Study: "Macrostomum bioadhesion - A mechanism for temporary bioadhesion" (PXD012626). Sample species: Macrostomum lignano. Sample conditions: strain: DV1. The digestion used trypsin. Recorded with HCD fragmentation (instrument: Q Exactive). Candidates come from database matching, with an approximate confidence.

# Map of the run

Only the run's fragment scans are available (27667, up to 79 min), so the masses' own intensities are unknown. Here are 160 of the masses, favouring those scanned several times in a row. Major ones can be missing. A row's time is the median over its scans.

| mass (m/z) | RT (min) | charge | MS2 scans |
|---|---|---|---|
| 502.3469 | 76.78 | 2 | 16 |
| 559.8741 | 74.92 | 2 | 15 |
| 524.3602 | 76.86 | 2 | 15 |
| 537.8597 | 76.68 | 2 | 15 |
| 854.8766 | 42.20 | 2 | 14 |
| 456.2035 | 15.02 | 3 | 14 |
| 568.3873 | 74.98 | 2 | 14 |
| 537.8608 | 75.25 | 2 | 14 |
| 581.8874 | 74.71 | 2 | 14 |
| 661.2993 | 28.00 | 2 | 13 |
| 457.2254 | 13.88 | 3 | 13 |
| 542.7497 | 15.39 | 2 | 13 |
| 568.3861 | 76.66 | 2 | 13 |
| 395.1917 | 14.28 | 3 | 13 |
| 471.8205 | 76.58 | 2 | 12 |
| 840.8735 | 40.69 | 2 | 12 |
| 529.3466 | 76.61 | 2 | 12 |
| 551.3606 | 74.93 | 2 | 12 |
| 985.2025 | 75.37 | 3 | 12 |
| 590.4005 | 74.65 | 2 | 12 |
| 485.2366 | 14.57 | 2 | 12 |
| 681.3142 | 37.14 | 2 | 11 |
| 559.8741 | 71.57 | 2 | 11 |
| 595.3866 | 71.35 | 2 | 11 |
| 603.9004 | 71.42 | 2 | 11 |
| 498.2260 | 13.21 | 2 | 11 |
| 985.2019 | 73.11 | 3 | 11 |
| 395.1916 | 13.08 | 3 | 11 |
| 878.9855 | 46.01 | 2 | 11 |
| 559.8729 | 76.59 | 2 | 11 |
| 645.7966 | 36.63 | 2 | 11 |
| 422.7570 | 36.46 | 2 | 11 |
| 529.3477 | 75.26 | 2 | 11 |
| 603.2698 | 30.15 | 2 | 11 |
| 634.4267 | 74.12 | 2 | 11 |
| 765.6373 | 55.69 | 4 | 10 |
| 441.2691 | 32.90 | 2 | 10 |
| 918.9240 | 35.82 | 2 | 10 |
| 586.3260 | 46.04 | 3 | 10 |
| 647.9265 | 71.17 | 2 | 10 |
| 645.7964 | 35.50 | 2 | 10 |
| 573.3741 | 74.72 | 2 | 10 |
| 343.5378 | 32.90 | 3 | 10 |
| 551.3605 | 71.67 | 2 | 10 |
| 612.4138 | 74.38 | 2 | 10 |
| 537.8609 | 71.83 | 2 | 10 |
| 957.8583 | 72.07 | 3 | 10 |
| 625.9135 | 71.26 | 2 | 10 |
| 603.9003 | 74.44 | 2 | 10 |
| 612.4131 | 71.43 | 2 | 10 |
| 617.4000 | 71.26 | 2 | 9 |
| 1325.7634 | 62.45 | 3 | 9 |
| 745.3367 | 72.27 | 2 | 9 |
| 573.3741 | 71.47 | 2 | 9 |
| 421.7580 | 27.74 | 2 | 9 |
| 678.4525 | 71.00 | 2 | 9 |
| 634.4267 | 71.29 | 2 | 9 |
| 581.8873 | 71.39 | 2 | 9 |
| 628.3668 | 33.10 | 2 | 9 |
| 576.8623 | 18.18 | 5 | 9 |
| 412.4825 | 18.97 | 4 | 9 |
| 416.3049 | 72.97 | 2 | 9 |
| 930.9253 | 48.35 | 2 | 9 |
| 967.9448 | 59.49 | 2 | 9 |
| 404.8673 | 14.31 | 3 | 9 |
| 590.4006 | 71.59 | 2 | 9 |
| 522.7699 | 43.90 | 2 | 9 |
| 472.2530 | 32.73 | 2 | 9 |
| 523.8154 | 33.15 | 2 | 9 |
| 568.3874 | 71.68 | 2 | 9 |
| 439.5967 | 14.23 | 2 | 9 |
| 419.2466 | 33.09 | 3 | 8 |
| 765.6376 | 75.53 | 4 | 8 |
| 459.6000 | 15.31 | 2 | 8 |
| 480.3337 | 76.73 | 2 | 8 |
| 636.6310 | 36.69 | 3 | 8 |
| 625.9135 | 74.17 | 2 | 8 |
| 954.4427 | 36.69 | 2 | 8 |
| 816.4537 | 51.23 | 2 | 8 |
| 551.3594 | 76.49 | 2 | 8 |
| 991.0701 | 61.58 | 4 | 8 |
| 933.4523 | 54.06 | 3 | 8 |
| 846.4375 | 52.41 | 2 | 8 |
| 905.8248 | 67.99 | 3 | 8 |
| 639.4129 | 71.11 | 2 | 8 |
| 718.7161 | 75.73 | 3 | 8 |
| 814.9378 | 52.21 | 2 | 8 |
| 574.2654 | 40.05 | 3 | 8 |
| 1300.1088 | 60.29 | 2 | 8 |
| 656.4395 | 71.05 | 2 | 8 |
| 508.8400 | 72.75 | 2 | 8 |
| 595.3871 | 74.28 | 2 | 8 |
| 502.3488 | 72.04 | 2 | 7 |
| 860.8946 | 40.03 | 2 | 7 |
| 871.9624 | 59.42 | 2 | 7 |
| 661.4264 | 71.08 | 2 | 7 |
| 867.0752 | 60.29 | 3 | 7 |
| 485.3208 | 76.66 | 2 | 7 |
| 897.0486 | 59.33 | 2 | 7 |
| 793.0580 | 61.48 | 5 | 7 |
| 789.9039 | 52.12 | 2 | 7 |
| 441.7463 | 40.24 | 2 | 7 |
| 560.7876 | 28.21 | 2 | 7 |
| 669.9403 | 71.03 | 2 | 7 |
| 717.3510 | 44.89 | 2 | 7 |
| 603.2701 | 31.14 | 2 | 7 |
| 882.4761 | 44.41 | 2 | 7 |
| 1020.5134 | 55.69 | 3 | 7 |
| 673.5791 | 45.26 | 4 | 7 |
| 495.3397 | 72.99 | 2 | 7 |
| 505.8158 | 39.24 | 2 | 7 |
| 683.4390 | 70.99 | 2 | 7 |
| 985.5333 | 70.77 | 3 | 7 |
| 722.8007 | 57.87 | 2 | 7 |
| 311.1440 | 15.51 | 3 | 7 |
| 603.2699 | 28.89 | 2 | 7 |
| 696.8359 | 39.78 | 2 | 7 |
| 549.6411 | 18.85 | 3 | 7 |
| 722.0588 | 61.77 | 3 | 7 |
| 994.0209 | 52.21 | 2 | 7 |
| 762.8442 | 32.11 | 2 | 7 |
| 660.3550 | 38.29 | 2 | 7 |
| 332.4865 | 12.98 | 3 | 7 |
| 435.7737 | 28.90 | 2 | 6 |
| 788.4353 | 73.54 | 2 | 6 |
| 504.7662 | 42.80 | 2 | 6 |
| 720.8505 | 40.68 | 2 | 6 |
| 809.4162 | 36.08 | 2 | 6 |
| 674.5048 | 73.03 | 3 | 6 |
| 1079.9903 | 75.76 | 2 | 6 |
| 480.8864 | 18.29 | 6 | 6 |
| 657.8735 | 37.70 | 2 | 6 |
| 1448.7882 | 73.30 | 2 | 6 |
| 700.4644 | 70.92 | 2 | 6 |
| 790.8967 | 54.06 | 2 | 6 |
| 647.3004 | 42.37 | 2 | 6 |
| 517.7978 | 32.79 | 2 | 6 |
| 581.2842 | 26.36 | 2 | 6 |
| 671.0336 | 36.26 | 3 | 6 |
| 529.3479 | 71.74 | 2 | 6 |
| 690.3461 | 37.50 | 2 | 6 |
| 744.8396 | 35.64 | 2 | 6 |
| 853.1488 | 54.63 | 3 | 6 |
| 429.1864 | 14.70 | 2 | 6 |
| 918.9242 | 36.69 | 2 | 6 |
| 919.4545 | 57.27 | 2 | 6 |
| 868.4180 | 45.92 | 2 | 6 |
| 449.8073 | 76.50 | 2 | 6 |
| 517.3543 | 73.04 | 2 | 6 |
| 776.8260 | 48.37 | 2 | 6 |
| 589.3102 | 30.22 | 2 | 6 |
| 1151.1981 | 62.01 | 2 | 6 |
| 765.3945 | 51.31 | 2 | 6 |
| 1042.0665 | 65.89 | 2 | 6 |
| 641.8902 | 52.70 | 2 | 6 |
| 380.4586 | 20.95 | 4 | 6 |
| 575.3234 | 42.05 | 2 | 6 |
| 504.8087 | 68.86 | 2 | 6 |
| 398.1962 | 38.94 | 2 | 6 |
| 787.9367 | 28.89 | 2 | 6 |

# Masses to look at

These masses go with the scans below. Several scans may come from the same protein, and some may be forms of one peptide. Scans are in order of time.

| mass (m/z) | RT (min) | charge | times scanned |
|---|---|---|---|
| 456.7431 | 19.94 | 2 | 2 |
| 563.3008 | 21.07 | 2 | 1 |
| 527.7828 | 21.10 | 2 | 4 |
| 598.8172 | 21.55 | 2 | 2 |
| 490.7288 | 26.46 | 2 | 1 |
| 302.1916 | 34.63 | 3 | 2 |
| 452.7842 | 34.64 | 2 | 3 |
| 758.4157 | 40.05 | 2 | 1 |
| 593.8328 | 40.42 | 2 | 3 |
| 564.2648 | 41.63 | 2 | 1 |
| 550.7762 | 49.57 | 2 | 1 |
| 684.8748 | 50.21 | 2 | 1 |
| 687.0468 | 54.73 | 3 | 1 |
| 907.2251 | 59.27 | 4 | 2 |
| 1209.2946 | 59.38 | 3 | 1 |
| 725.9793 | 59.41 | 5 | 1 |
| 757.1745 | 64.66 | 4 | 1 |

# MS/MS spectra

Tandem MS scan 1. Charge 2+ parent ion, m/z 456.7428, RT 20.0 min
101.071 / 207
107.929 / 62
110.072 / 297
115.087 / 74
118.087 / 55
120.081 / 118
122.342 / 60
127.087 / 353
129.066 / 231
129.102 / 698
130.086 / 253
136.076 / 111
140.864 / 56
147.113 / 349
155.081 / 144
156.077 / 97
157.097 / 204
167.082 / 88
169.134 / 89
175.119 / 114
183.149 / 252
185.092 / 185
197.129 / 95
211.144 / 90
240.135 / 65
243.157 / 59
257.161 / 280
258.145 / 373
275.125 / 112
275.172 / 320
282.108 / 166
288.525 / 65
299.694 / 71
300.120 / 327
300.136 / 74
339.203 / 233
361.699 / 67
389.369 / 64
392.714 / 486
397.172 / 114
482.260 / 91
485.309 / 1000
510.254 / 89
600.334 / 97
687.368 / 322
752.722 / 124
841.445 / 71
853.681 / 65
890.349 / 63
Peptide call: AGPSDPIQK
ID confidence: 0.99
What each peak is:
- 485.309: y4
- 129.102: y1-H2O
- 392.714: y7++
- 258.145: y2-NH3
- 127.087: int(GP-CO)
- 147.113: y1
- 300.120: int(PSD)
- 687.368: y6
- 275.172: y2
- 257.161: y2-H2O
- 130.086: y1-NH3
- 183.149: int(PI-CO)
- 339.203: int(PIQ)
- 129.066: b2
- 101.071: a2
- 157.097: int(PS-CO)
- 185.092: int(PS)
- 282.108: int(PSD-H2O)
- 155.081: int(GP)
- 397.172: int(PSDP)
- 600.334: y5
- 211.144: int(PI)
- 510.254: int(PSDPI)
- 167.082: int(PS-H2O)
- 841.445: y8
- 243.157: y4++

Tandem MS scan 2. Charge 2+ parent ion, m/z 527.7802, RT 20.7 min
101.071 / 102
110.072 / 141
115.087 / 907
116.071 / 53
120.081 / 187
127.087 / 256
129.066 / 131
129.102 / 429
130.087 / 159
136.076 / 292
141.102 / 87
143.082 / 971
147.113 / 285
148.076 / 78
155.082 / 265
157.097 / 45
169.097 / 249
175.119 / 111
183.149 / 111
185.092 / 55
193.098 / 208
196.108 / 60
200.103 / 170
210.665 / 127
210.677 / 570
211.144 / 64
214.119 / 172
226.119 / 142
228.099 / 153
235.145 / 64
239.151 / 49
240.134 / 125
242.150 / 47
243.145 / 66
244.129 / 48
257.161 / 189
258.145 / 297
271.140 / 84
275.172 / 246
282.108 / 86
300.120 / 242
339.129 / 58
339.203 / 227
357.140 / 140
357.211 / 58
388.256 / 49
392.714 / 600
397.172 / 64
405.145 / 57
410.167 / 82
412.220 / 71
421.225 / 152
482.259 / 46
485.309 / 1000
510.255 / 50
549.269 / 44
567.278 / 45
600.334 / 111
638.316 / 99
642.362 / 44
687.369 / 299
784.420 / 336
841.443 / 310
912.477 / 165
Against scan 1, the neutral mass is about 142.07 Da heavier. The peaks in common include that scan's y1, y2, y4, y5, y6, y7++ and y8. Moved by the same mass: that scan's b2 to 271.140 (b4 here).
Peptide call: AAAGPSDPIQK
ID confidence: 0.99
What each peak is:
- 485.309: y4
- 143.082: b2
- 115.087: a2
- 392.714: y7++
- 129.102: y1-H2O
- 784.420: y7
- 841.443: y8
- 687.369: y6
- 258.145: y2-NH3
- 147.113: y1
- 155.082: int(GP)
- 127.087: int(GP-CO)
- 275.172: y2
- 300.120: int(PSD)
- 339.203: int(PIQ)
- 257.161: y2-H2O
- 214.119: b3
- 200.103: int(AAG)
- 912.477: y9
- 130.087: y1-NH3
- 421.225: y8++
- 226.119: int(AGP)
- 357.140: int(GPSD)
- 129.066: int(AG)
- 183.149: int(PI-CO)
- 600.334: y5
- 101.071: imm(Q)
- 638.316: int(PSDPIQ)
- 282.108: int(PSD-H2O)
- 271.140: b4
- 412.220: y8-H2O++
- 243.145: a4
- 397.172: int(PSDP)
- 211.144: int(PI)
- 196.108: b3-H2O
- 185.092: int(PS)
- 510.255: int(PSDPI)
- 388.256: y3
- 242.150: int(IQ)
- 157.097: int(PS-CO)

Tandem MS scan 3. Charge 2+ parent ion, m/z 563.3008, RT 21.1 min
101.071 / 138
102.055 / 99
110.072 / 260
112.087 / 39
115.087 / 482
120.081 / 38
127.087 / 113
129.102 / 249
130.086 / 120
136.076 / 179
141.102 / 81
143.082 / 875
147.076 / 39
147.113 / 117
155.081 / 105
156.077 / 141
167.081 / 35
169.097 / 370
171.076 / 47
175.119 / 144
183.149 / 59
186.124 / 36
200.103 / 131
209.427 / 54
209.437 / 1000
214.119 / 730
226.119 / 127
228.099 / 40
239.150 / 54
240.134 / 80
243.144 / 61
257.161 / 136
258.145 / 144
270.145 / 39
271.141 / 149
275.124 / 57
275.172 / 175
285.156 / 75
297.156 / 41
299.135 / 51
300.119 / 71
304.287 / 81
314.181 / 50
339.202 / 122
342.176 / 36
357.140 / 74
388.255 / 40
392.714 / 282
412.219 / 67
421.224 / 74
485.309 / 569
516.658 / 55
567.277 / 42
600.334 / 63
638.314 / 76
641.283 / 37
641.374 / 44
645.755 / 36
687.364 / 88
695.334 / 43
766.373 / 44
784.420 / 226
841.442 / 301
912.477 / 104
Relative to scan 2, this peptide measures about 71.04 Da heavier. The peaks in common include scan 2's y4, y5, y6, y7, y7++, y8, y8++ and y9. Moved by the same mass: scan 2's b4 to 342.176 (b5 here).
Peptide call: AAAAGPSDPIQK
ID confidence: 0.99
What each peak is:
- 143.082: b2
- 214.119: b3
- 485.309: y4
- 115.087: a2
- 841.442: y8
- 392.714: y7++
- 129.102: y1-H2O
- 784.420: y7
- 275.172: y2
- 271.141: int(AAAG)
- 258.145: y2-NH3
- 101.071: imm(Q)
- 257.161: y2-H2O
- 200.103: int(AAG)
- 226.119: int(AGP)
- 339.202: int(PIQ)
- 130.086: y1-NH3
- 147.113: y1
- 127.087: int(GP-CO)
- 155.081: int(GP)
- 912.477: y9
- 687.364: y6
- 638.314: int(PSDPIQ)
- 285.156: b4
- 421.224: y8++
- 357.140: int(GPSD)
- 300.119: int(PSD)
- 412.219: y8-H2O++
- 600.334: y5
- 314.181: a5
- 297.156: int(AAGP)
- 388.255: y3
- 641.283: b8
- 186.124: a3
- 342.176: b5

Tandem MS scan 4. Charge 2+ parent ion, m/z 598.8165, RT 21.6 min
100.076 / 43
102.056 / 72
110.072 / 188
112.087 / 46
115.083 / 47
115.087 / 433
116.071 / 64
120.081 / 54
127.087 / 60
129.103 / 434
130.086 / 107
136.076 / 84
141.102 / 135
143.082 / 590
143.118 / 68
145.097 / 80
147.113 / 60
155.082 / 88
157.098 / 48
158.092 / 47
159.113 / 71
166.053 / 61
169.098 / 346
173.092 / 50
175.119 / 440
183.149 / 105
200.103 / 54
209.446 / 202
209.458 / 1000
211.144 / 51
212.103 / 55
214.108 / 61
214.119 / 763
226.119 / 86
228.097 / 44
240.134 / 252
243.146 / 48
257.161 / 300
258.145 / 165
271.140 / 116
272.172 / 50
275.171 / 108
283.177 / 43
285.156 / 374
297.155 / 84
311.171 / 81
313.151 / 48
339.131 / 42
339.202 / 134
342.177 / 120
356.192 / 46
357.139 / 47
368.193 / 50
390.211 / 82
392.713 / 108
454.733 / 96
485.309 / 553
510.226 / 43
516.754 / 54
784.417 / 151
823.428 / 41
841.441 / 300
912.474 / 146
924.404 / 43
Relative to scan 3, the neutral mass is about 71.03 Da heavier. The peaks in common include scan 3's b4, y1, y2, y4, y7, y7++, y8 and y9.
Peptide call: AAAAAGPSDPIQK
ID confidence: 0.99
What each peak is:
- 214.119: b3
- 143.082: b2
- 485.309: y4
- 129.103: y1-H2O
- 115.087: a2
- 285.156: b4
- 257.161: y2-H2O
- 841.441: y8
- 258.145: y2-NH3
- 784.417: y7
- 912.474: y9
- 339.202: int(PIQ)
- 271.140: int(AAAG)
- 275.171: y2
- 392.713: y7++
- 130.086: y1-NH3
- 226.119: int(AGP)
- 297.155: int(AAGP)
- 147.113: y1
- 200.103: int(AAG)
- 313.151: int(AGPS)
- 357.139: int(GPSD)
- 356.192: b5
- 823.428: y8-H2O

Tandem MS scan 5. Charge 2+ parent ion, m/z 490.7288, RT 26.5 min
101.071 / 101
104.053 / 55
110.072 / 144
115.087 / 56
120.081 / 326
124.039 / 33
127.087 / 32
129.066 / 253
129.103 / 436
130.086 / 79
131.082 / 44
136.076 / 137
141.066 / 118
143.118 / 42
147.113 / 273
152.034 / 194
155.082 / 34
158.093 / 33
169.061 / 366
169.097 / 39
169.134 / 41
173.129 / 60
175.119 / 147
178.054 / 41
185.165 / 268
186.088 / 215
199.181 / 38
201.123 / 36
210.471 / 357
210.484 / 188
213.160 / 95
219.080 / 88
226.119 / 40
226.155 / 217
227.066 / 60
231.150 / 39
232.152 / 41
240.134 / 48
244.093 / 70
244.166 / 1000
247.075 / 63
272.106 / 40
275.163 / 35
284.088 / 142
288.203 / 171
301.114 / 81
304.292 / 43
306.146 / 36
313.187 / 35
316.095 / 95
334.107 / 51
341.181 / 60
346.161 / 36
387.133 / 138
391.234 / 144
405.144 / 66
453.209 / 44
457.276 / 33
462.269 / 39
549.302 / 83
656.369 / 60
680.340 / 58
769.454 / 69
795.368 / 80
Peptide call: GQDMSAFPK
ID confidence: 0.99
What each peak is:
- 244.166: y2
- 129.103: y1-H2O
- 169.061: b2-NH3
- 120.081: imm(F)
- 147.113: y1
- 226.155: y2-H2O
- 186.088: b2
- 391.234: y3
- 284.088: b3-NH3
- 101.071: imm(Q)
- 316.095: int(DMS-H2O)
- 549.302: y5
- 301.114: b3
- 795.368: y7
- 130.086: y1-NH3
- 405.144: int(DMSA)
- 680.340: y6
- 104.053: imm(M)
- 334.107: int(DMS)
- 453.209: y8-H2O++
- 462.269: y4
- 306.146: int(SAF)
- 158.093: a2

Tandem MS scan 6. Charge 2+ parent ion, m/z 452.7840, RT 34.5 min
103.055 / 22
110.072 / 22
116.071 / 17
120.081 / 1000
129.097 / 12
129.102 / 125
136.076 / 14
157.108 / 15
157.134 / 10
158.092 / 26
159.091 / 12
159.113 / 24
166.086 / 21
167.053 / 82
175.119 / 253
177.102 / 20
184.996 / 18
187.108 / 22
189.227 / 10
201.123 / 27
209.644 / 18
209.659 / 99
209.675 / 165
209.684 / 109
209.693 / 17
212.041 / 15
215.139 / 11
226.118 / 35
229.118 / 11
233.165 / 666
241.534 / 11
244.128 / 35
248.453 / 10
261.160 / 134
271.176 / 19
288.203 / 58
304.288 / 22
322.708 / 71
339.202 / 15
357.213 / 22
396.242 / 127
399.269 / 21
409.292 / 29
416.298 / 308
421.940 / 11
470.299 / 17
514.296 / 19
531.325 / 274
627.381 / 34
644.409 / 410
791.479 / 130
Peptide call: LFLDKLR
ID confidence: 0.99
What each peak is:
- 120.081: imm(F)
- 233.165: a2
- 644.409: y5
- 416.298: y3
- 531.325: y4
- 175.119: y1
- 261.160: b2
- 791.479: y6
- 396.242: y6++
- 322.708: y5++
- 288.203: y2
- 244.128: int(DK)
- 627.381: y5-NH3
- 201.123: int(LD-CO)
- 158.092: y1-NH3
- 357.213: b6-NH3++
- 399.269: y3-NH3
- 271.176: y2-NH3
- 514.296: y4-NH3
- 470.299: int(LDKL)
- 157.108: y1-H2O
- 229.118: int(LD)

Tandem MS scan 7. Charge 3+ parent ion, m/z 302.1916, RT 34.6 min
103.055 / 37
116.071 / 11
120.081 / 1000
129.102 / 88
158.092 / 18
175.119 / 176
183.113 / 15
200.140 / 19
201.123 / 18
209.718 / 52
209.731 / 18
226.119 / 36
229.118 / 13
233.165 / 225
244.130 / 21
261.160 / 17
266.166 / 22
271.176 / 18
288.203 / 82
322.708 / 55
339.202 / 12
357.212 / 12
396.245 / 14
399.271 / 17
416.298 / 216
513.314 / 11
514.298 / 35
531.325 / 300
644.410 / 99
Same neutral mass as scan 6, at another charge and at about the same time. Shared peaks include that scan's b2, y1, y2, y3, y4, y5, y5++ and y6++.
Peptide call: LFLDKLR
ID confidence: 0.99
What each peak is:
- 120.081: imm(F)
- 531.325: y4
- 233.165: a2
- 416.298: y3
- 175.119: y1
- 644.410: y5
- 288.203: y2
- 322.708: y5++
- 514.298: y4-NH3
- 266.166: y4++
- 244.130: int(DK)
- 200.140: y3-NH3++
- 201.123: int(LD-CO)
- 158.092: y1-NH3
- 271.176: y2-NH3
- 261.160: b2
- 399.271: y3-NH3
- 396.245: y6++
- 229.118: int(LD)
- 357.212: b6-NH3++
- 513.314: y4-H2O

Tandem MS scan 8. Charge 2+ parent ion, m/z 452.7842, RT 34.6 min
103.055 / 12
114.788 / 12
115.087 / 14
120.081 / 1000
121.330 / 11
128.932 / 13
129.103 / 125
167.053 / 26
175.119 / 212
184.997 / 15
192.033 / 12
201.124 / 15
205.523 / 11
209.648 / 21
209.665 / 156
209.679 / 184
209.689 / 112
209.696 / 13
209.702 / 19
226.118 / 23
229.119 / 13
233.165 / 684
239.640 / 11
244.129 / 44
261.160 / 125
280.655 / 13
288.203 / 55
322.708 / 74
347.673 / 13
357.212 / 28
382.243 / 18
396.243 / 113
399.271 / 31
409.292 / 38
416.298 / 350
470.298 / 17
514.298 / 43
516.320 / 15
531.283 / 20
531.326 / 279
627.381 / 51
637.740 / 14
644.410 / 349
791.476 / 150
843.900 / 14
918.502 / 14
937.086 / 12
The same precursor as scan 6 and at about the same time. Recurring here: that scan's y1, y2, y3, y4, y5, y5++, y6 and y6++.
Peptide call: LFLDKLR
ID confidence: 0.99
What each peak is:
- 120.081: imm(F)
- 233.165: a2
- 416.298: y3
- 644.410: y5
- 531.326: y4
- 175.119: y1
- 791.476: y6
- 261.160: b2
- 396.243: y6++
- 322.708: y5++
- 288.203: y2
- 627.381: y5-NH3
- 244.129: int(DK)
- 514.298: y4-NH3
- 399.271: y3-NH3
- 357.212: b6-NH3++
- 470.298: int(LDKL)
- 201.124: int(LD-CO)
- 229.119: int(LD)

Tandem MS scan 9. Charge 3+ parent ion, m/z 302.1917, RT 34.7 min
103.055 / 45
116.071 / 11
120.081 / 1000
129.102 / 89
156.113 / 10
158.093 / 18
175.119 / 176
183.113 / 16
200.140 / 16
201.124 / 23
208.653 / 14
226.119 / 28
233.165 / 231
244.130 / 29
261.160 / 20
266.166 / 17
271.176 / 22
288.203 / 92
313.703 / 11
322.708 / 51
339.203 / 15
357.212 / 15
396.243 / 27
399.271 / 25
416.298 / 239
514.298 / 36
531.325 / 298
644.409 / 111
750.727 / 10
The same neutral mass as scan 6, at another charge and at about the same time. Shared peaks include scan 6's b2, y1, y2, y3, y4, y5, y5++ and y6++.
Peptide call: LFLDKLR
ID confidence: 0.99
What each peak is:
- 120.081: imm(F)
- 531.325: y4
- 416.298: y3
- 233.165: a2
- 175.119: y1
- 644.409: y5
- 288.203: y2
- 322.708: y5++
- 514.298: y4-NH3
- 244.130: int(DK)
- 396.243: y6++
- 399.271: y3-NH3
- 271.176: y2-NH3
- 261.160: b2
- 158.093: y1-NH3
- 266.166: y4++
- 200.140: y3-NH3++
- 357.212: b6-NH3++
- 208.653: y3++
- 313.703: y5-H2O++

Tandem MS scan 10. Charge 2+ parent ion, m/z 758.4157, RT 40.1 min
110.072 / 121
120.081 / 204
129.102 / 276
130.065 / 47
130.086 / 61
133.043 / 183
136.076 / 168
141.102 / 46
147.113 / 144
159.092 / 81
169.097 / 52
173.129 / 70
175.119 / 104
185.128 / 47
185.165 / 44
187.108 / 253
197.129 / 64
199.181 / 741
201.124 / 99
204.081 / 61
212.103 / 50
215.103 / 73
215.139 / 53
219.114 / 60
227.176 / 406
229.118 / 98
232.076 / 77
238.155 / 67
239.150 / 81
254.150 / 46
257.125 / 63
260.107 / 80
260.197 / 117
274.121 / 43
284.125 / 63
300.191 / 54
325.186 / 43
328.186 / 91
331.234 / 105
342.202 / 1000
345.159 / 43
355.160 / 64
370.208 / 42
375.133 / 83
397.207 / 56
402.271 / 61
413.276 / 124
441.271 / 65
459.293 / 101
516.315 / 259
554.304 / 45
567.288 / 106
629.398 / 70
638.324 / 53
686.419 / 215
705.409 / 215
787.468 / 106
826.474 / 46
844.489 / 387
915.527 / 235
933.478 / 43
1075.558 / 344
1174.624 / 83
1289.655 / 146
Peptide call: ILDVC[Carbamidomethyl]AGTGLGGAALK
ID confidence: 0.99
What each peak is:
- 342.202: b3
- 199.181: a2
- 227.176: b2
- 844.489: y10
- 1075.558: y12
- 129.102: y1-H2O
- 516.315: y6
- 187.108: int(DV-CO)
- 915.527: y11
- 686.419: y8
- 133.043: imm(C(cam))
- 1289.655: y14
- 147.113: y1
- 413.276: a4
- 260.197: y2
- 787.468: y9
- 331.234: y3
- 459.293: y5
- 201.124: int(LD-CO)
- 229.118: int(LD)
- 328.186: int(LDV)
- 1174.624: y13
- 375.133: int(DVC[Carbamidomethyl])
- 260.107: int(VC[Carbamidomethyl])
- 232.076: int(C[Carbamidomethyl]A)
- 215.103: int(DV)
- 629.398: y7
- 441.271: b4
- 257.125: int(GGAA)
- 402.271: y4
- 130.086: y1-NH3
- 204.081: int(C[Carbamidomethyl]A-CO)
- 185.128: int(AL)
- 826.474: y10-H2O

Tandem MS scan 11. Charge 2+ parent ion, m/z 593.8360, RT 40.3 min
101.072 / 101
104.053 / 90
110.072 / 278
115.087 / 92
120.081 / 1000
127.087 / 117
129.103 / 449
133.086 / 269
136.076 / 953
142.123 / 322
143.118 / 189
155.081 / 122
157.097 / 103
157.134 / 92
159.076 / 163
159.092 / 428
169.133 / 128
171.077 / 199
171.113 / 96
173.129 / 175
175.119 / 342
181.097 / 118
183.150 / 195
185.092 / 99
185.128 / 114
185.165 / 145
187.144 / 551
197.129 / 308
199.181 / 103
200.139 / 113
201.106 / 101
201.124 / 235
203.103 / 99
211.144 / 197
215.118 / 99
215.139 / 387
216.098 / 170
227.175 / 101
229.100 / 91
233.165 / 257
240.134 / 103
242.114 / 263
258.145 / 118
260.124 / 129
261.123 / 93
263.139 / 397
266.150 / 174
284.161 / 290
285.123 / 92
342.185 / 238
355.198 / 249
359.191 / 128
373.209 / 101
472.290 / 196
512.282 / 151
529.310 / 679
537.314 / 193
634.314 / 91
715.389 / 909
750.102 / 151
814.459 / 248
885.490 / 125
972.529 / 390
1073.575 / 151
Peptide call: ITSAVWGPLSR
ID confidence: 0.90
What each peak is:
- 529.310: y5
- 187.144: a2
- 159.092: imm(W)
- 972.529: y9
- 215.139: b2
- 175.119: y1
- 197.129: b2-H2O
- 284.161: b3-H2O
- 242.114: int(TSA-H2O)
- 355.198: b4-H2O
- 814.459: y7
- 472.290: y4
- 1073.575: y10
- 512.282: y5-NH3
- 260.124: int(TSA)
- 359.191: int(TSAV)
- 885.490: y8
- 258.145: int(SAV)
- 240.134: int(SAV-H2O)
- 373.209: b4

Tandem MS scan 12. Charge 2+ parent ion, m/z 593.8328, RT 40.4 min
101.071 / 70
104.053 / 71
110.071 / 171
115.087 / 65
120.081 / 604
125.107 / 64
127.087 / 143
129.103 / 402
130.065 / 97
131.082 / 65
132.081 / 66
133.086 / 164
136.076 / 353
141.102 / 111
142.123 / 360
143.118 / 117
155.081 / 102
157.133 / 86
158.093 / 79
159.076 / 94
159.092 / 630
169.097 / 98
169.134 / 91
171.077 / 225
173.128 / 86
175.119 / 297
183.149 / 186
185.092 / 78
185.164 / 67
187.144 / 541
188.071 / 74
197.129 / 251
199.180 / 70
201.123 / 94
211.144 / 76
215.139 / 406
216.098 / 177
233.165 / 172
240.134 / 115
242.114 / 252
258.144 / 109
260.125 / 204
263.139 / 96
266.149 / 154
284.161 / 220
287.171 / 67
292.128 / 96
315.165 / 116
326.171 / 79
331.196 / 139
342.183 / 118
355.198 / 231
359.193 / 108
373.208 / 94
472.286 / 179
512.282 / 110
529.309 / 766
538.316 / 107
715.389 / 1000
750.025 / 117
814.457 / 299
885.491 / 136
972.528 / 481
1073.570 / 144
The same precursor as scan 11 and at about the same time. The peaks in common include scan 11's b4, y1, y4, y5, y7, y8, y9 and y10.
Peptide call: ITSAVWGPLSR
ID confidence: 0.99
What each peak is:
- 529.309: y5
- 159.092: imm(W)
- 187.144: a2
- 972.528: y9
- 215.139: b2
- 814.457: y7
- 175.119: y1
- 242.114: int(TSA-H2O)
- 197.129: b2-H2O
- 355.198: b4-H2O
- 284.161: b3-H2O
- 260.125: int(TSA)
- 183.149: int(PL-CO)
- 472.286: y4
- 1073.570: y10
- 127.087: int(GP-CO)
- 885.491: y8
- 240.134: int(SAV-H2O)
- 512.282: y5-NH3
- 258.144: int(SAV)
- 359.193: int(TSAV)
- 155.081: int(GP)
- 201.123: int(LS)
- 373.208: b4
- 159.076: int(SA)
- 173.128: int(LS-CO)
- 158.093: y1-NH3
- 211.144: int(PL)
- 131.082: int(SA-CO)

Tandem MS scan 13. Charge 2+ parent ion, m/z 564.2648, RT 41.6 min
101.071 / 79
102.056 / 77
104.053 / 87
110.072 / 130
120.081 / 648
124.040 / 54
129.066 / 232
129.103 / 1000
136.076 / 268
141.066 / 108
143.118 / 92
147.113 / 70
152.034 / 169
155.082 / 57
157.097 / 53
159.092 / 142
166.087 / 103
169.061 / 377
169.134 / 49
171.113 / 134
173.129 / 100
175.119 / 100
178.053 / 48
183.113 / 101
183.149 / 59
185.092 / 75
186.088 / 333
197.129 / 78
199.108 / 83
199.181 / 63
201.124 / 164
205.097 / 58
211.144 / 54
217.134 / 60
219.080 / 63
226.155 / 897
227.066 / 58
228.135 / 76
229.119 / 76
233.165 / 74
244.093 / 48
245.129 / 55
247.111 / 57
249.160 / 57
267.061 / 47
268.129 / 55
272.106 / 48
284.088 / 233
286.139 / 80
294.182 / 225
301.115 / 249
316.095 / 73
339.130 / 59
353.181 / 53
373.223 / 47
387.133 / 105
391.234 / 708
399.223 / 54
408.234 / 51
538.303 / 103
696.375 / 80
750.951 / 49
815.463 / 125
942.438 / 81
Compared with scan 5, this peptide measures about 147.07 Da heavier. Recurring here: scan 5's b2 and b3. Moved by the same mass: scan 5's y1 to 294.182 (y2 here), y2 to 391.234 (y3 here), y3 to 538.303 (y4 here), y5 to 696.375 (y6 here), y7 to 942.438 (y8 here).
Peptide call: GQDMSAFPKF
ID confidence: 0.99
What each peak is:
- 391.234: y3
- 120.081: imm(F)
- 169.061: b2-NH3
- 186.088: b2
- 301.115: b3
- 284.088: b3-NH3
- 294.182: y2
- 538.303: y4
- 166.087: y1
- 104.053: imm(M)
- 942.438: y8
- 696.375: y6
- 101.071: imm(Q)
- 373.223: y3-H2O

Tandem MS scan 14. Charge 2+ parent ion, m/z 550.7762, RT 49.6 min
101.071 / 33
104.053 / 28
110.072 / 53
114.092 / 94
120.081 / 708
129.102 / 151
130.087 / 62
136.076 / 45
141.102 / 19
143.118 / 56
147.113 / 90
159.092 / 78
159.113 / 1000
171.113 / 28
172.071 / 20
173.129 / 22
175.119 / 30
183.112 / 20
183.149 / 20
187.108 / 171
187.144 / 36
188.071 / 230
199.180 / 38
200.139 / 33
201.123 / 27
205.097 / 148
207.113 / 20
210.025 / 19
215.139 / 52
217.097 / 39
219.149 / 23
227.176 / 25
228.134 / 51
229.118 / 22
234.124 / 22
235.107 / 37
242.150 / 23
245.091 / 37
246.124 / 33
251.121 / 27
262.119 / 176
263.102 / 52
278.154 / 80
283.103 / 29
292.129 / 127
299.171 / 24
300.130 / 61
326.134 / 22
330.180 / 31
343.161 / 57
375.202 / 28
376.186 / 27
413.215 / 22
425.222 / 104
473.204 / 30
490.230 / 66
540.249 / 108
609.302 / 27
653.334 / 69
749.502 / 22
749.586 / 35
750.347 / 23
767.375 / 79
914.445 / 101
Peptide call: SVFNIDFMK
ID confidence: 0.99
What each peak is:
- 159.113: a2
- 120.081: imm(F)
- 262.119: int(FN)
- 187.108: b2
- 129.102: y1-H2O
- 540.249: y4
- 425.222: y3
- 914.445: y7
- 147.113: y1
- 278.154: y2
- 767.375: y6
- 653.334: y5
- 490.230: int(FNID)
- 130.087: y1-NH3
- 343.161: int(NID)
- 263.102: int(DF)
- 228.134: int(NI)
- 235.107: int(DF-CO)
- 200.139: int(NI-CO)
- 104.053: imm(M)
- 375.202: int(FNI)
- 376.186: int(IDF)
- 201.123: int(ID-CO)
- 750.347: y6-NH3
- 229.118: int(ID)
- 234.124: int(FN-CO)

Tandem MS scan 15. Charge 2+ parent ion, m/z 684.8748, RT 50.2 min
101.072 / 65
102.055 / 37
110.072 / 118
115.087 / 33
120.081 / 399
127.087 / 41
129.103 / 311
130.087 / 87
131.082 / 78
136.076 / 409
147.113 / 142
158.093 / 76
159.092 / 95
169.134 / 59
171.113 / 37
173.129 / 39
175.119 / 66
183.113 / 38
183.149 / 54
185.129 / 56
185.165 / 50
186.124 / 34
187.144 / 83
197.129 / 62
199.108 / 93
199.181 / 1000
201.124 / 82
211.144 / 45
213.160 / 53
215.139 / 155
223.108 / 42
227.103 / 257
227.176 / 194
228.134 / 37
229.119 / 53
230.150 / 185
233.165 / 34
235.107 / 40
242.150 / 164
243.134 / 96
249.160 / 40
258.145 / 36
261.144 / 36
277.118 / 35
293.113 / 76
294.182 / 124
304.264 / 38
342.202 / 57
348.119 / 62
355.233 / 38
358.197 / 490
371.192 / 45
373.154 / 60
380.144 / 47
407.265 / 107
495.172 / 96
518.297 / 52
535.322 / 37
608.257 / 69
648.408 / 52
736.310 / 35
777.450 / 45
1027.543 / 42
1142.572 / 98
Peptide call: LIDSYELQLFK
ID confidence: 0.99
What each peak is:
- 199.181: a2
- 136.076: imm(Y)
- 120.081: imm(F)
- 129.103: y1-H2O
- 227.176: b2
- 242.150: int(LQ)
- 215.139: int(EL-CO)
- 147.113: y1
- 294.182: y2
- 407.265: y3
- 1142.572: y9
- 243.134: int(EL)
- 495.172: int(DSYE)
- 130.087: y1-NH3
- 201.124: int(ID-CO)
- 293.113: int(YE)
- 101.072: imm(Q)
- 342.202: b3
- 229.119: int(ID)
- 518.297: y4-NH3
- 648.408: y5
- 380.144: int(SYE)
- 777.450: y6
- 371.192: int(ELQ)
- 1027.543: y8
- 355.233: int(LQL)
- 535.322: y4
- 102.055: imm(E)

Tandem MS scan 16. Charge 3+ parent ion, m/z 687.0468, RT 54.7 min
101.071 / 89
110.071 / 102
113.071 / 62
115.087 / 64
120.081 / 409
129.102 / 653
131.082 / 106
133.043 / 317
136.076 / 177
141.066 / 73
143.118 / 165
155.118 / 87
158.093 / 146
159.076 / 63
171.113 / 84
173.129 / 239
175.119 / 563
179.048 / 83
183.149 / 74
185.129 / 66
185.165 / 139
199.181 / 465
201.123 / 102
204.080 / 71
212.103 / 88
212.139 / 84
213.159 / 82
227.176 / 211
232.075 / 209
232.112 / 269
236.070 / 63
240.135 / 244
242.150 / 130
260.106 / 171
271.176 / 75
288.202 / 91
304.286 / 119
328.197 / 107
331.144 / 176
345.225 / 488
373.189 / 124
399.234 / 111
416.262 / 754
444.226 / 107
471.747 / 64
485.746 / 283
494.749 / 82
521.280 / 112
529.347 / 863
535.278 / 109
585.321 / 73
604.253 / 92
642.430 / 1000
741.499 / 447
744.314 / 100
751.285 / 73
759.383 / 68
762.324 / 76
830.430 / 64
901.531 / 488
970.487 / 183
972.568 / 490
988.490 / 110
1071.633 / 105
Peptide call: LLKDDSSAGTVAC[Carbamidomethyl]VLLAGLR
ID confidence: 0.99
What each peak is:
- 642.430: y6
- 529.347: y5
- 416.262: y4
- 175.119: y1
- 972.568: y9
- 901.531: y8
- 345.225: y3
- 199.181: a2
- 741.499: y7
- 133.043: imm(C(cam))
- 485.746: b10-H2O++
- 232.112: int(C[Carbamidomethyl]V-CO)
- 173.129: int(TV-CO)
- 227.176: b2
- 232.075: int(AC[Carbamidomethyl])
- 970.487: b10-H2O
- 331.144: int(VAC[Carbamidomethyl])
- 260.106: int(C[Carbamidomethyl]V)
- 143.118: int(VA-CO)
- 158.093: y1-NH3
- 185.165: int(VL-CO)
- 242.150: int(LAG)
- 373.189: int(C[Carbamidomethyl]VL)
- 399.234: y4-NH3
- 988.490: b10
- 535.278: b11-H2O++
- 328.197: y3-NH3
- 444.226: b9++
- 131.082: int(SA-CO)
- 1071.633: y10
- 201.123: int(TV)
- 288.202: y2
- 171.113: int(VA)
- 494.749: b10++
- 213.159: int(VL)
- 271.176: y2-NH3
- 585.321: b5
- 141.066: int(SA-H2O)
- 204.080: int(AC[Carbamidomethyl]-CO)
- 759.383: b7
- 185.129: int(LA)
- 830.430: b8
- 159.076: int(SA)

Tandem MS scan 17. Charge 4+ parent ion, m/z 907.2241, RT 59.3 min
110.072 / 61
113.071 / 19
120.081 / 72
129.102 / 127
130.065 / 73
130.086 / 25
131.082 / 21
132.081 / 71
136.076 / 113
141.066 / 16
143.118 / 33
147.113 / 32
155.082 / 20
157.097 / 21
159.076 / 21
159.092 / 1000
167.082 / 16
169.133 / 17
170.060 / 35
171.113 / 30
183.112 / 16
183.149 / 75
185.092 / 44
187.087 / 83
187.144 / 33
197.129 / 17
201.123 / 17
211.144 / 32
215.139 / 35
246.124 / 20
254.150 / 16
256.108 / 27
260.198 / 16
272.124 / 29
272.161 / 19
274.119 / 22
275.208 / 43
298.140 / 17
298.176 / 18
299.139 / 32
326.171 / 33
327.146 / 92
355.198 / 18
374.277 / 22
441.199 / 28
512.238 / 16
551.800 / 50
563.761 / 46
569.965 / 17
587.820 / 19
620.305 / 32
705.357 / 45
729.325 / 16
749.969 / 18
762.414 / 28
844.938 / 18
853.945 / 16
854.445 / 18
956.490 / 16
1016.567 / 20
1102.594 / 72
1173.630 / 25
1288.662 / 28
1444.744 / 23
Peptide call: ASWPLDDAATAHYALLGLTTLGVDAPSGVC[Carbamidomethyl]EVVKK
ID confidence: 0.90
What each peak is:
- 159.092: imm(W)
- 129.102: y1-H2O
- 136.076: imm(Y)
- 327.146: b3-H2O
- 183.149: int(PL-CO)
- 1102.594: y10
- 110.072: imm(H)
- 551.800: y10++
- 185.092: int(PS)
- 275.208: y2
- 215.139: int(LT)
- 326.171: int(PLD)
- 143.118: int(LG-CO)
- 187.144: int(LT-CO)
- 211.144: int(PL)
- 147.113: y1
- 171.113: int(LG)
- 272.124: int(GVD)
- 762.414: y6
- 441.199: int(PLDD)
- 1288.662: y12
- 256.108: int(SW-H2O)
- 130.086: y1-NH3
- 1173.630: y11
- 1444.744: y14
- 274.119: int(SW)
- 374.277: y3
- 159.076: b2
- 157.097: int(GV)
- 131.082: a2
- 246.124: int(SW-CO)
- 272.161: int(GLT)
- 197.129: int(LT-H2O)
- 141.066: b2-H2O
- 167.082: int(PS-H2O)
- 512.238: int(PLDDA)
- 254.150: int(GLT-H2O)

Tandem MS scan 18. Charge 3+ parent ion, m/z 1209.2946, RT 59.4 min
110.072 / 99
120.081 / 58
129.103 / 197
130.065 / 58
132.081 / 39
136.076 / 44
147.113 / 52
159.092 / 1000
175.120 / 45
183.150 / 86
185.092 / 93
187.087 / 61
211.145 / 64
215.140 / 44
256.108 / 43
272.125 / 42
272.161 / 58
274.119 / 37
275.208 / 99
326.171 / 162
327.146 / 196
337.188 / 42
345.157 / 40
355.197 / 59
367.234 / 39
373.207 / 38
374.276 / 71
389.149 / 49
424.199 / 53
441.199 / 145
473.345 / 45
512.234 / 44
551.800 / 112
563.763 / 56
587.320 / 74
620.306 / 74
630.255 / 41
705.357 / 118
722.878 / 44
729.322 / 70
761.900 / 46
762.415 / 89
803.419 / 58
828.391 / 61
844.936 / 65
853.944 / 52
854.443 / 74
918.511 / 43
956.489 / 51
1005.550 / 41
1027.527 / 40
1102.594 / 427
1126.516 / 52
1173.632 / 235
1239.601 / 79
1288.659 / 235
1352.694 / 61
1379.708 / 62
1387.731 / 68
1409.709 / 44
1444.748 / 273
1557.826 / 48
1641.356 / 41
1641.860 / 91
The same neutral mass as scan 17, at another charge and at about the same time. Shared peaks include that scan's y2, y3, y6, y10, y10++, y11, y12 and y14.
Peptide call: ASWPLDDAATAHYALLGLTTLGVDAPSGVC[Carbamidomethyl]EVVKK
ID confidence: 0.90
What each peak is:
- 159.092: imm(W)
- 1102.594: y10
- 1444.748: y14
- 1288.659: y12
- 1173.632: y11
- 129.103: y1-H2O
- 327.146: b3-H2O
- 326.171: int(PLD)
- 441.199: int(PLDD)
- 551.800: y10++
- 110.072: imm(H)
- 275.208: y2
- 185.092: int(PS)
- 1641.860: y16-NH3
- 762.415: y6
- 183.150: int(PL-CO)
- 587.320: y11++
- 374.276: y3
- 1387.731: y13
- 211.145: int(PL)
- 272.161: int(GLT)
- 424.199: b4-H2O
- 147.113: y1
- 389.149: int(VC[Carbamidomethyl]E)
- 1557.826: y15
- 473.345: y4
- 512.234: int(PLDDA)
- 215.140: int(LT)
- 136.076: imm(Y)
- 722.878: y14++
- 918.511: y8
- 256.108: int(SW-H2O)
- 272.125: int(GVD)
- 630.255: int(PSGVC[Carbamidomethyl]E)
- 1005.550: y9
- 1641.356: y32++
- 345.157: b3
- 373.207: int(GLTT)
- 274.119: int(SW)

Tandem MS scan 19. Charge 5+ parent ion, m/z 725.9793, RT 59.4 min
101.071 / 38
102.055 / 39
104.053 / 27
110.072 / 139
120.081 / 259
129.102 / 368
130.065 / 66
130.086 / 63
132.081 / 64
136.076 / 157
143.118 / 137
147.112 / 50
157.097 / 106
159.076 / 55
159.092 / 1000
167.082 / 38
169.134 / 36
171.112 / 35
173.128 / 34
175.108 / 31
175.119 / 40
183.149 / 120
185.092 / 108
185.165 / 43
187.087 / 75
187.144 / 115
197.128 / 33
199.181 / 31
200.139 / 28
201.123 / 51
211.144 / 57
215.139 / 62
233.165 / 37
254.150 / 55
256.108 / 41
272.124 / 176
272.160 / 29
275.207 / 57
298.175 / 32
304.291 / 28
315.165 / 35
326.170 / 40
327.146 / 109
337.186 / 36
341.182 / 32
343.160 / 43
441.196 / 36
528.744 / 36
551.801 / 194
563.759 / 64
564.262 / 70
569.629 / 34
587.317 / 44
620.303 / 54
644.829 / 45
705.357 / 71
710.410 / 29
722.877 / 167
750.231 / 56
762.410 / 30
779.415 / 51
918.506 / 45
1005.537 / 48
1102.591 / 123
The same neutral mass as scan 18, in a different charge state and at about the same time. The peaks in common include that scan's y2, y6, y8, y9, y10, y10++, y11++ and y14++.
Peptide call: ASWPLDDAATAHYALLGLTTLGVDAPSGVC[Carbamidomethyl]EVVKK
ID confidence: 0.90
What each peak is:
- 159.092: imm(W)
- 129.102: y1-H2O
- 551.801: y10++
- 272.124: int(GVD)
- 722.877: y14++
- 136.076: imm(Y)
- 110.072: imm(H)
- 143.118: int(LG-CO)
- 1102.591: y10
- 183.149: int(PL-CO)
- 187.144: int(LT-CO)
- 327.146: b3-H2O
- 185.092: int(PS)
- 157.097: int(GV)
- 130.086: y1-NH3
- 215.139: int(LT)
- 211.144: int(PL)
- 275.207: y2
- 254.150: int(GLT-H2O)
- 159.076: b2
- 779.415: y15++
- 147.112: y1
- 1005.537: y9
- 644.829: y12++
- 918.506: y8
- 587.317: y11++
- 343.160: int(GVDA)
- 326.170: int(PLD)
- 102.055: imm(E)
- 167.082: int(PS-H2O)
- 441.196: int(PLDD)
- 315.165: int(AATA)
- 171.112: int(LG)
- 197.128: int(LT-H2O)
- 341.182: int(PSGV)
- 762.410: y6
- 272.160: int(GLT)

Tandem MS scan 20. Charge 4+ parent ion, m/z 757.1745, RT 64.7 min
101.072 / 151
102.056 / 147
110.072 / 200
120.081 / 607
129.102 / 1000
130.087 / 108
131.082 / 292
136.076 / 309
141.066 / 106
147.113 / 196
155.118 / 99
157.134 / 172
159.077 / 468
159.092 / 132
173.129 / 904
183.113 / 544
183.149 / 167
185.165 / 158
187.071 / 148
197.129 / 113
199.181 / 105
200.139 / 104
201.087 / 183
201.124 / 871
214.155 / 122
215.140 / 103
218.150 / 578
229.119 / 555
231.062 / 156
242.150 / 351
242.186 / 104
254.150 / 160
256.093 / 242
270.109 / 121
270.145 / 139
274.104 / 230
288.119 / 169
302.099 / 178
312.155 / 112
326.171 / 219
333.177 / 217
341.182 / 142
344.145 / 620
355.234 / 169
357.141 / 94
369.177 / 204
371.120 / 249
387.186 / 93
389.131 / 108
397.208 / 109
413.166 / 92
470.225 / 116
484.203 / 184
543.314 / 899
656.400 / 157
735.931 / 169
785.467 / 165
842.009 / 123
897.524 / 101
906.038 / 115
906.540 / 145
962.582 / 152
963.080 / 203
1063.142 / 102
Peptide call: LDDASLSAESLLQLVTTLKNEKLPLDAK
ID confidence: 0.90
What each peak is:
- 129.102: y1-H2O
- 543.314: y5
- 201.124: a2
- 344.145: b3
- 218.150: y2
- 229.119: b2
- 256.093: int(DAS-H2O)
- 274.104: int(DAS)
- 326.171: int(PLD)
- 333.177: y3
- 963.080: y17++ isotope
- 147.113: y1
- 484.203: b5-H2O
- 302.099: int(DDA)
- 355.234: int(LLQ)
- 735.931: y13++
- 288.119: int(SAE)
- 785.467: y14++
- 656.400: y6
- 962.582: y17++
- 101.072: imm(Q)
- 102.056: imm(E)
- 906.540: y16++ isotope
- 842.009: y15++
- 270.109: int(SAE-H2O)
- 906.038: y16++
- 397.208: int(PLDA)
- 130.087: y1-NH3
- 389.131: int(DDAS)
- 200.139: y2-H2O
- 897.524: y16-NH3++
- 387.186: int(DASL)

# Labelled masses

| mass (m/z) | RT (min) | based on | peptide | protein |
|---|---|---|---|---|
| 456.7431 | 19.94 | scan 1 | AGPSDPIQK | Uncharacterized protein (A0A267FNM4) |
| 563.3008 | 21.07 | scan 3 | AAAAGPSDPIQK | Uncharacterized protein (A0A267FNM4) |
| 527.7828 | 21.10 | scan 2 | AAAGPSDPIQK | Uncharacterized protein (A0A267FNM4) |
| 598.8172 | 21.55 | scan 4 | AAAAAGPSDPIQK | Uncharacterized protein (A0A267FNM4) |
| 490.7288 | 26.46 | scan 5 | GQDMSAFPK | Uncharacterized protein (A0A267FNM4) |
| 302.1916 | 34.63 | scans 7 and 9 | LFLDKLR | Uncharacterized protein (A0A267FNM4) |
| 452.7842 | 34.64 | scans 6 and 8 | LFLDKLR | Uncharacterized protein (A0A267FNM4) |
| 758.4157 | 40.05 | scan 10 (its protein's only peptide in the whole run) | ILDVC[Carbamidomethyl]AGTGLGGAALK | Methyltransferase domain-containing protein (A0A267DEP5) (rests on one peptide) |
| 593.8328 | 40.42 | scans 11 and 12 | ITSAVWGPLSR | Eukaryotic translation initiation factor 3 subunit I (A0A1I8I7U4) |
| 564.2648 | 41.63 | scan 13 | GQDMSAFPKF | Uncharacterized protein (A0A267FNM4) |
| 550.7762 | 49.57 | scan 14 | SVFNIDFMK | Dolichyl-diphosphooligosaccharide--protein glycosyltransferase subunit 2 (A0A1I8GRK2) |
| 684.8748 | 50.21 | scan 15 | LIDSYELQLFK | Eukaryotic translation initiation factor 3 subunit I (A0A1I8I7U4) |
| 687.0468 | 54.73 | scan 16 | LLKDDSSAGTVAC[Carbamidomethyl]VLLAGLR | Dolichyl-diphosphooligosaccharide--protein glycosyltransferase subunit 2 (A0A1I8GRK2) |
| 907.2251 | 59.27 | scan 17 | ASWPLDDAATAHYALLGLTTLGVDAPSGVC[Carbamidomethyl]EVVKK | Dolichyl-diphosphooligosaccharide--protein glycosyltransferase subunit 2 (A0A1I8GRK2) |
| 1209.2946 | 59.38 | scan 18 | ASWPLDDAATAHYALLGLTTLGVDAPSGVC[Carbamidomethyl]EVVKK | Dolichyl-diphosphooligosaccharide--protein glycosyltransferase subunit 2 (A0A1I8GRK2) |
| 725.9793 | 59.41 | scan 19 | ASWPLDDAATAHYALLGLTTLGVDAPSGVC[Carbamidomethyl]EVVKK | Dolichyl-diphosphooligosaccharide--protein glycosyltransferase subunit 2 (A0A1I8GRK2) |
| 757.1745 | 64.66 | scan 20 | LDDASLSAESLLQLVTTLKNEKLPLDAK | Dolichyl-diphosphooligosaccharide--protein glycosyltransferase subunit 2 (A0A1I8GRK2) |

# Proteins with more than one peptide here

- Scans 1, 2, 3, 4, 5, 6, 7, 8, 9 and 13: 7 peptides of Uncharacterized protein (BOX15_Mlig009298g1, A0A267FNM4). These scans cover residues 26-45 and 84-93 of its 107 residues.
- Scans 11, 12 and 15: 2 peptides of Eukaryotic translation initiation factor 3 subunit I (A0A1I8I7U4). These scans cover residues 158-168 and 223-233 of its 333 residues.
- Scans 14, 16, 17, 18, 19 and 20: 4 peptides of Dolichyl-diphosphooligosaccharide--protein glycosyltransferase subunit 2 (A0A1I8GRK2). These scans cover residues 41-75, 112-139, 148-167 and 335-343 of its 657 residues.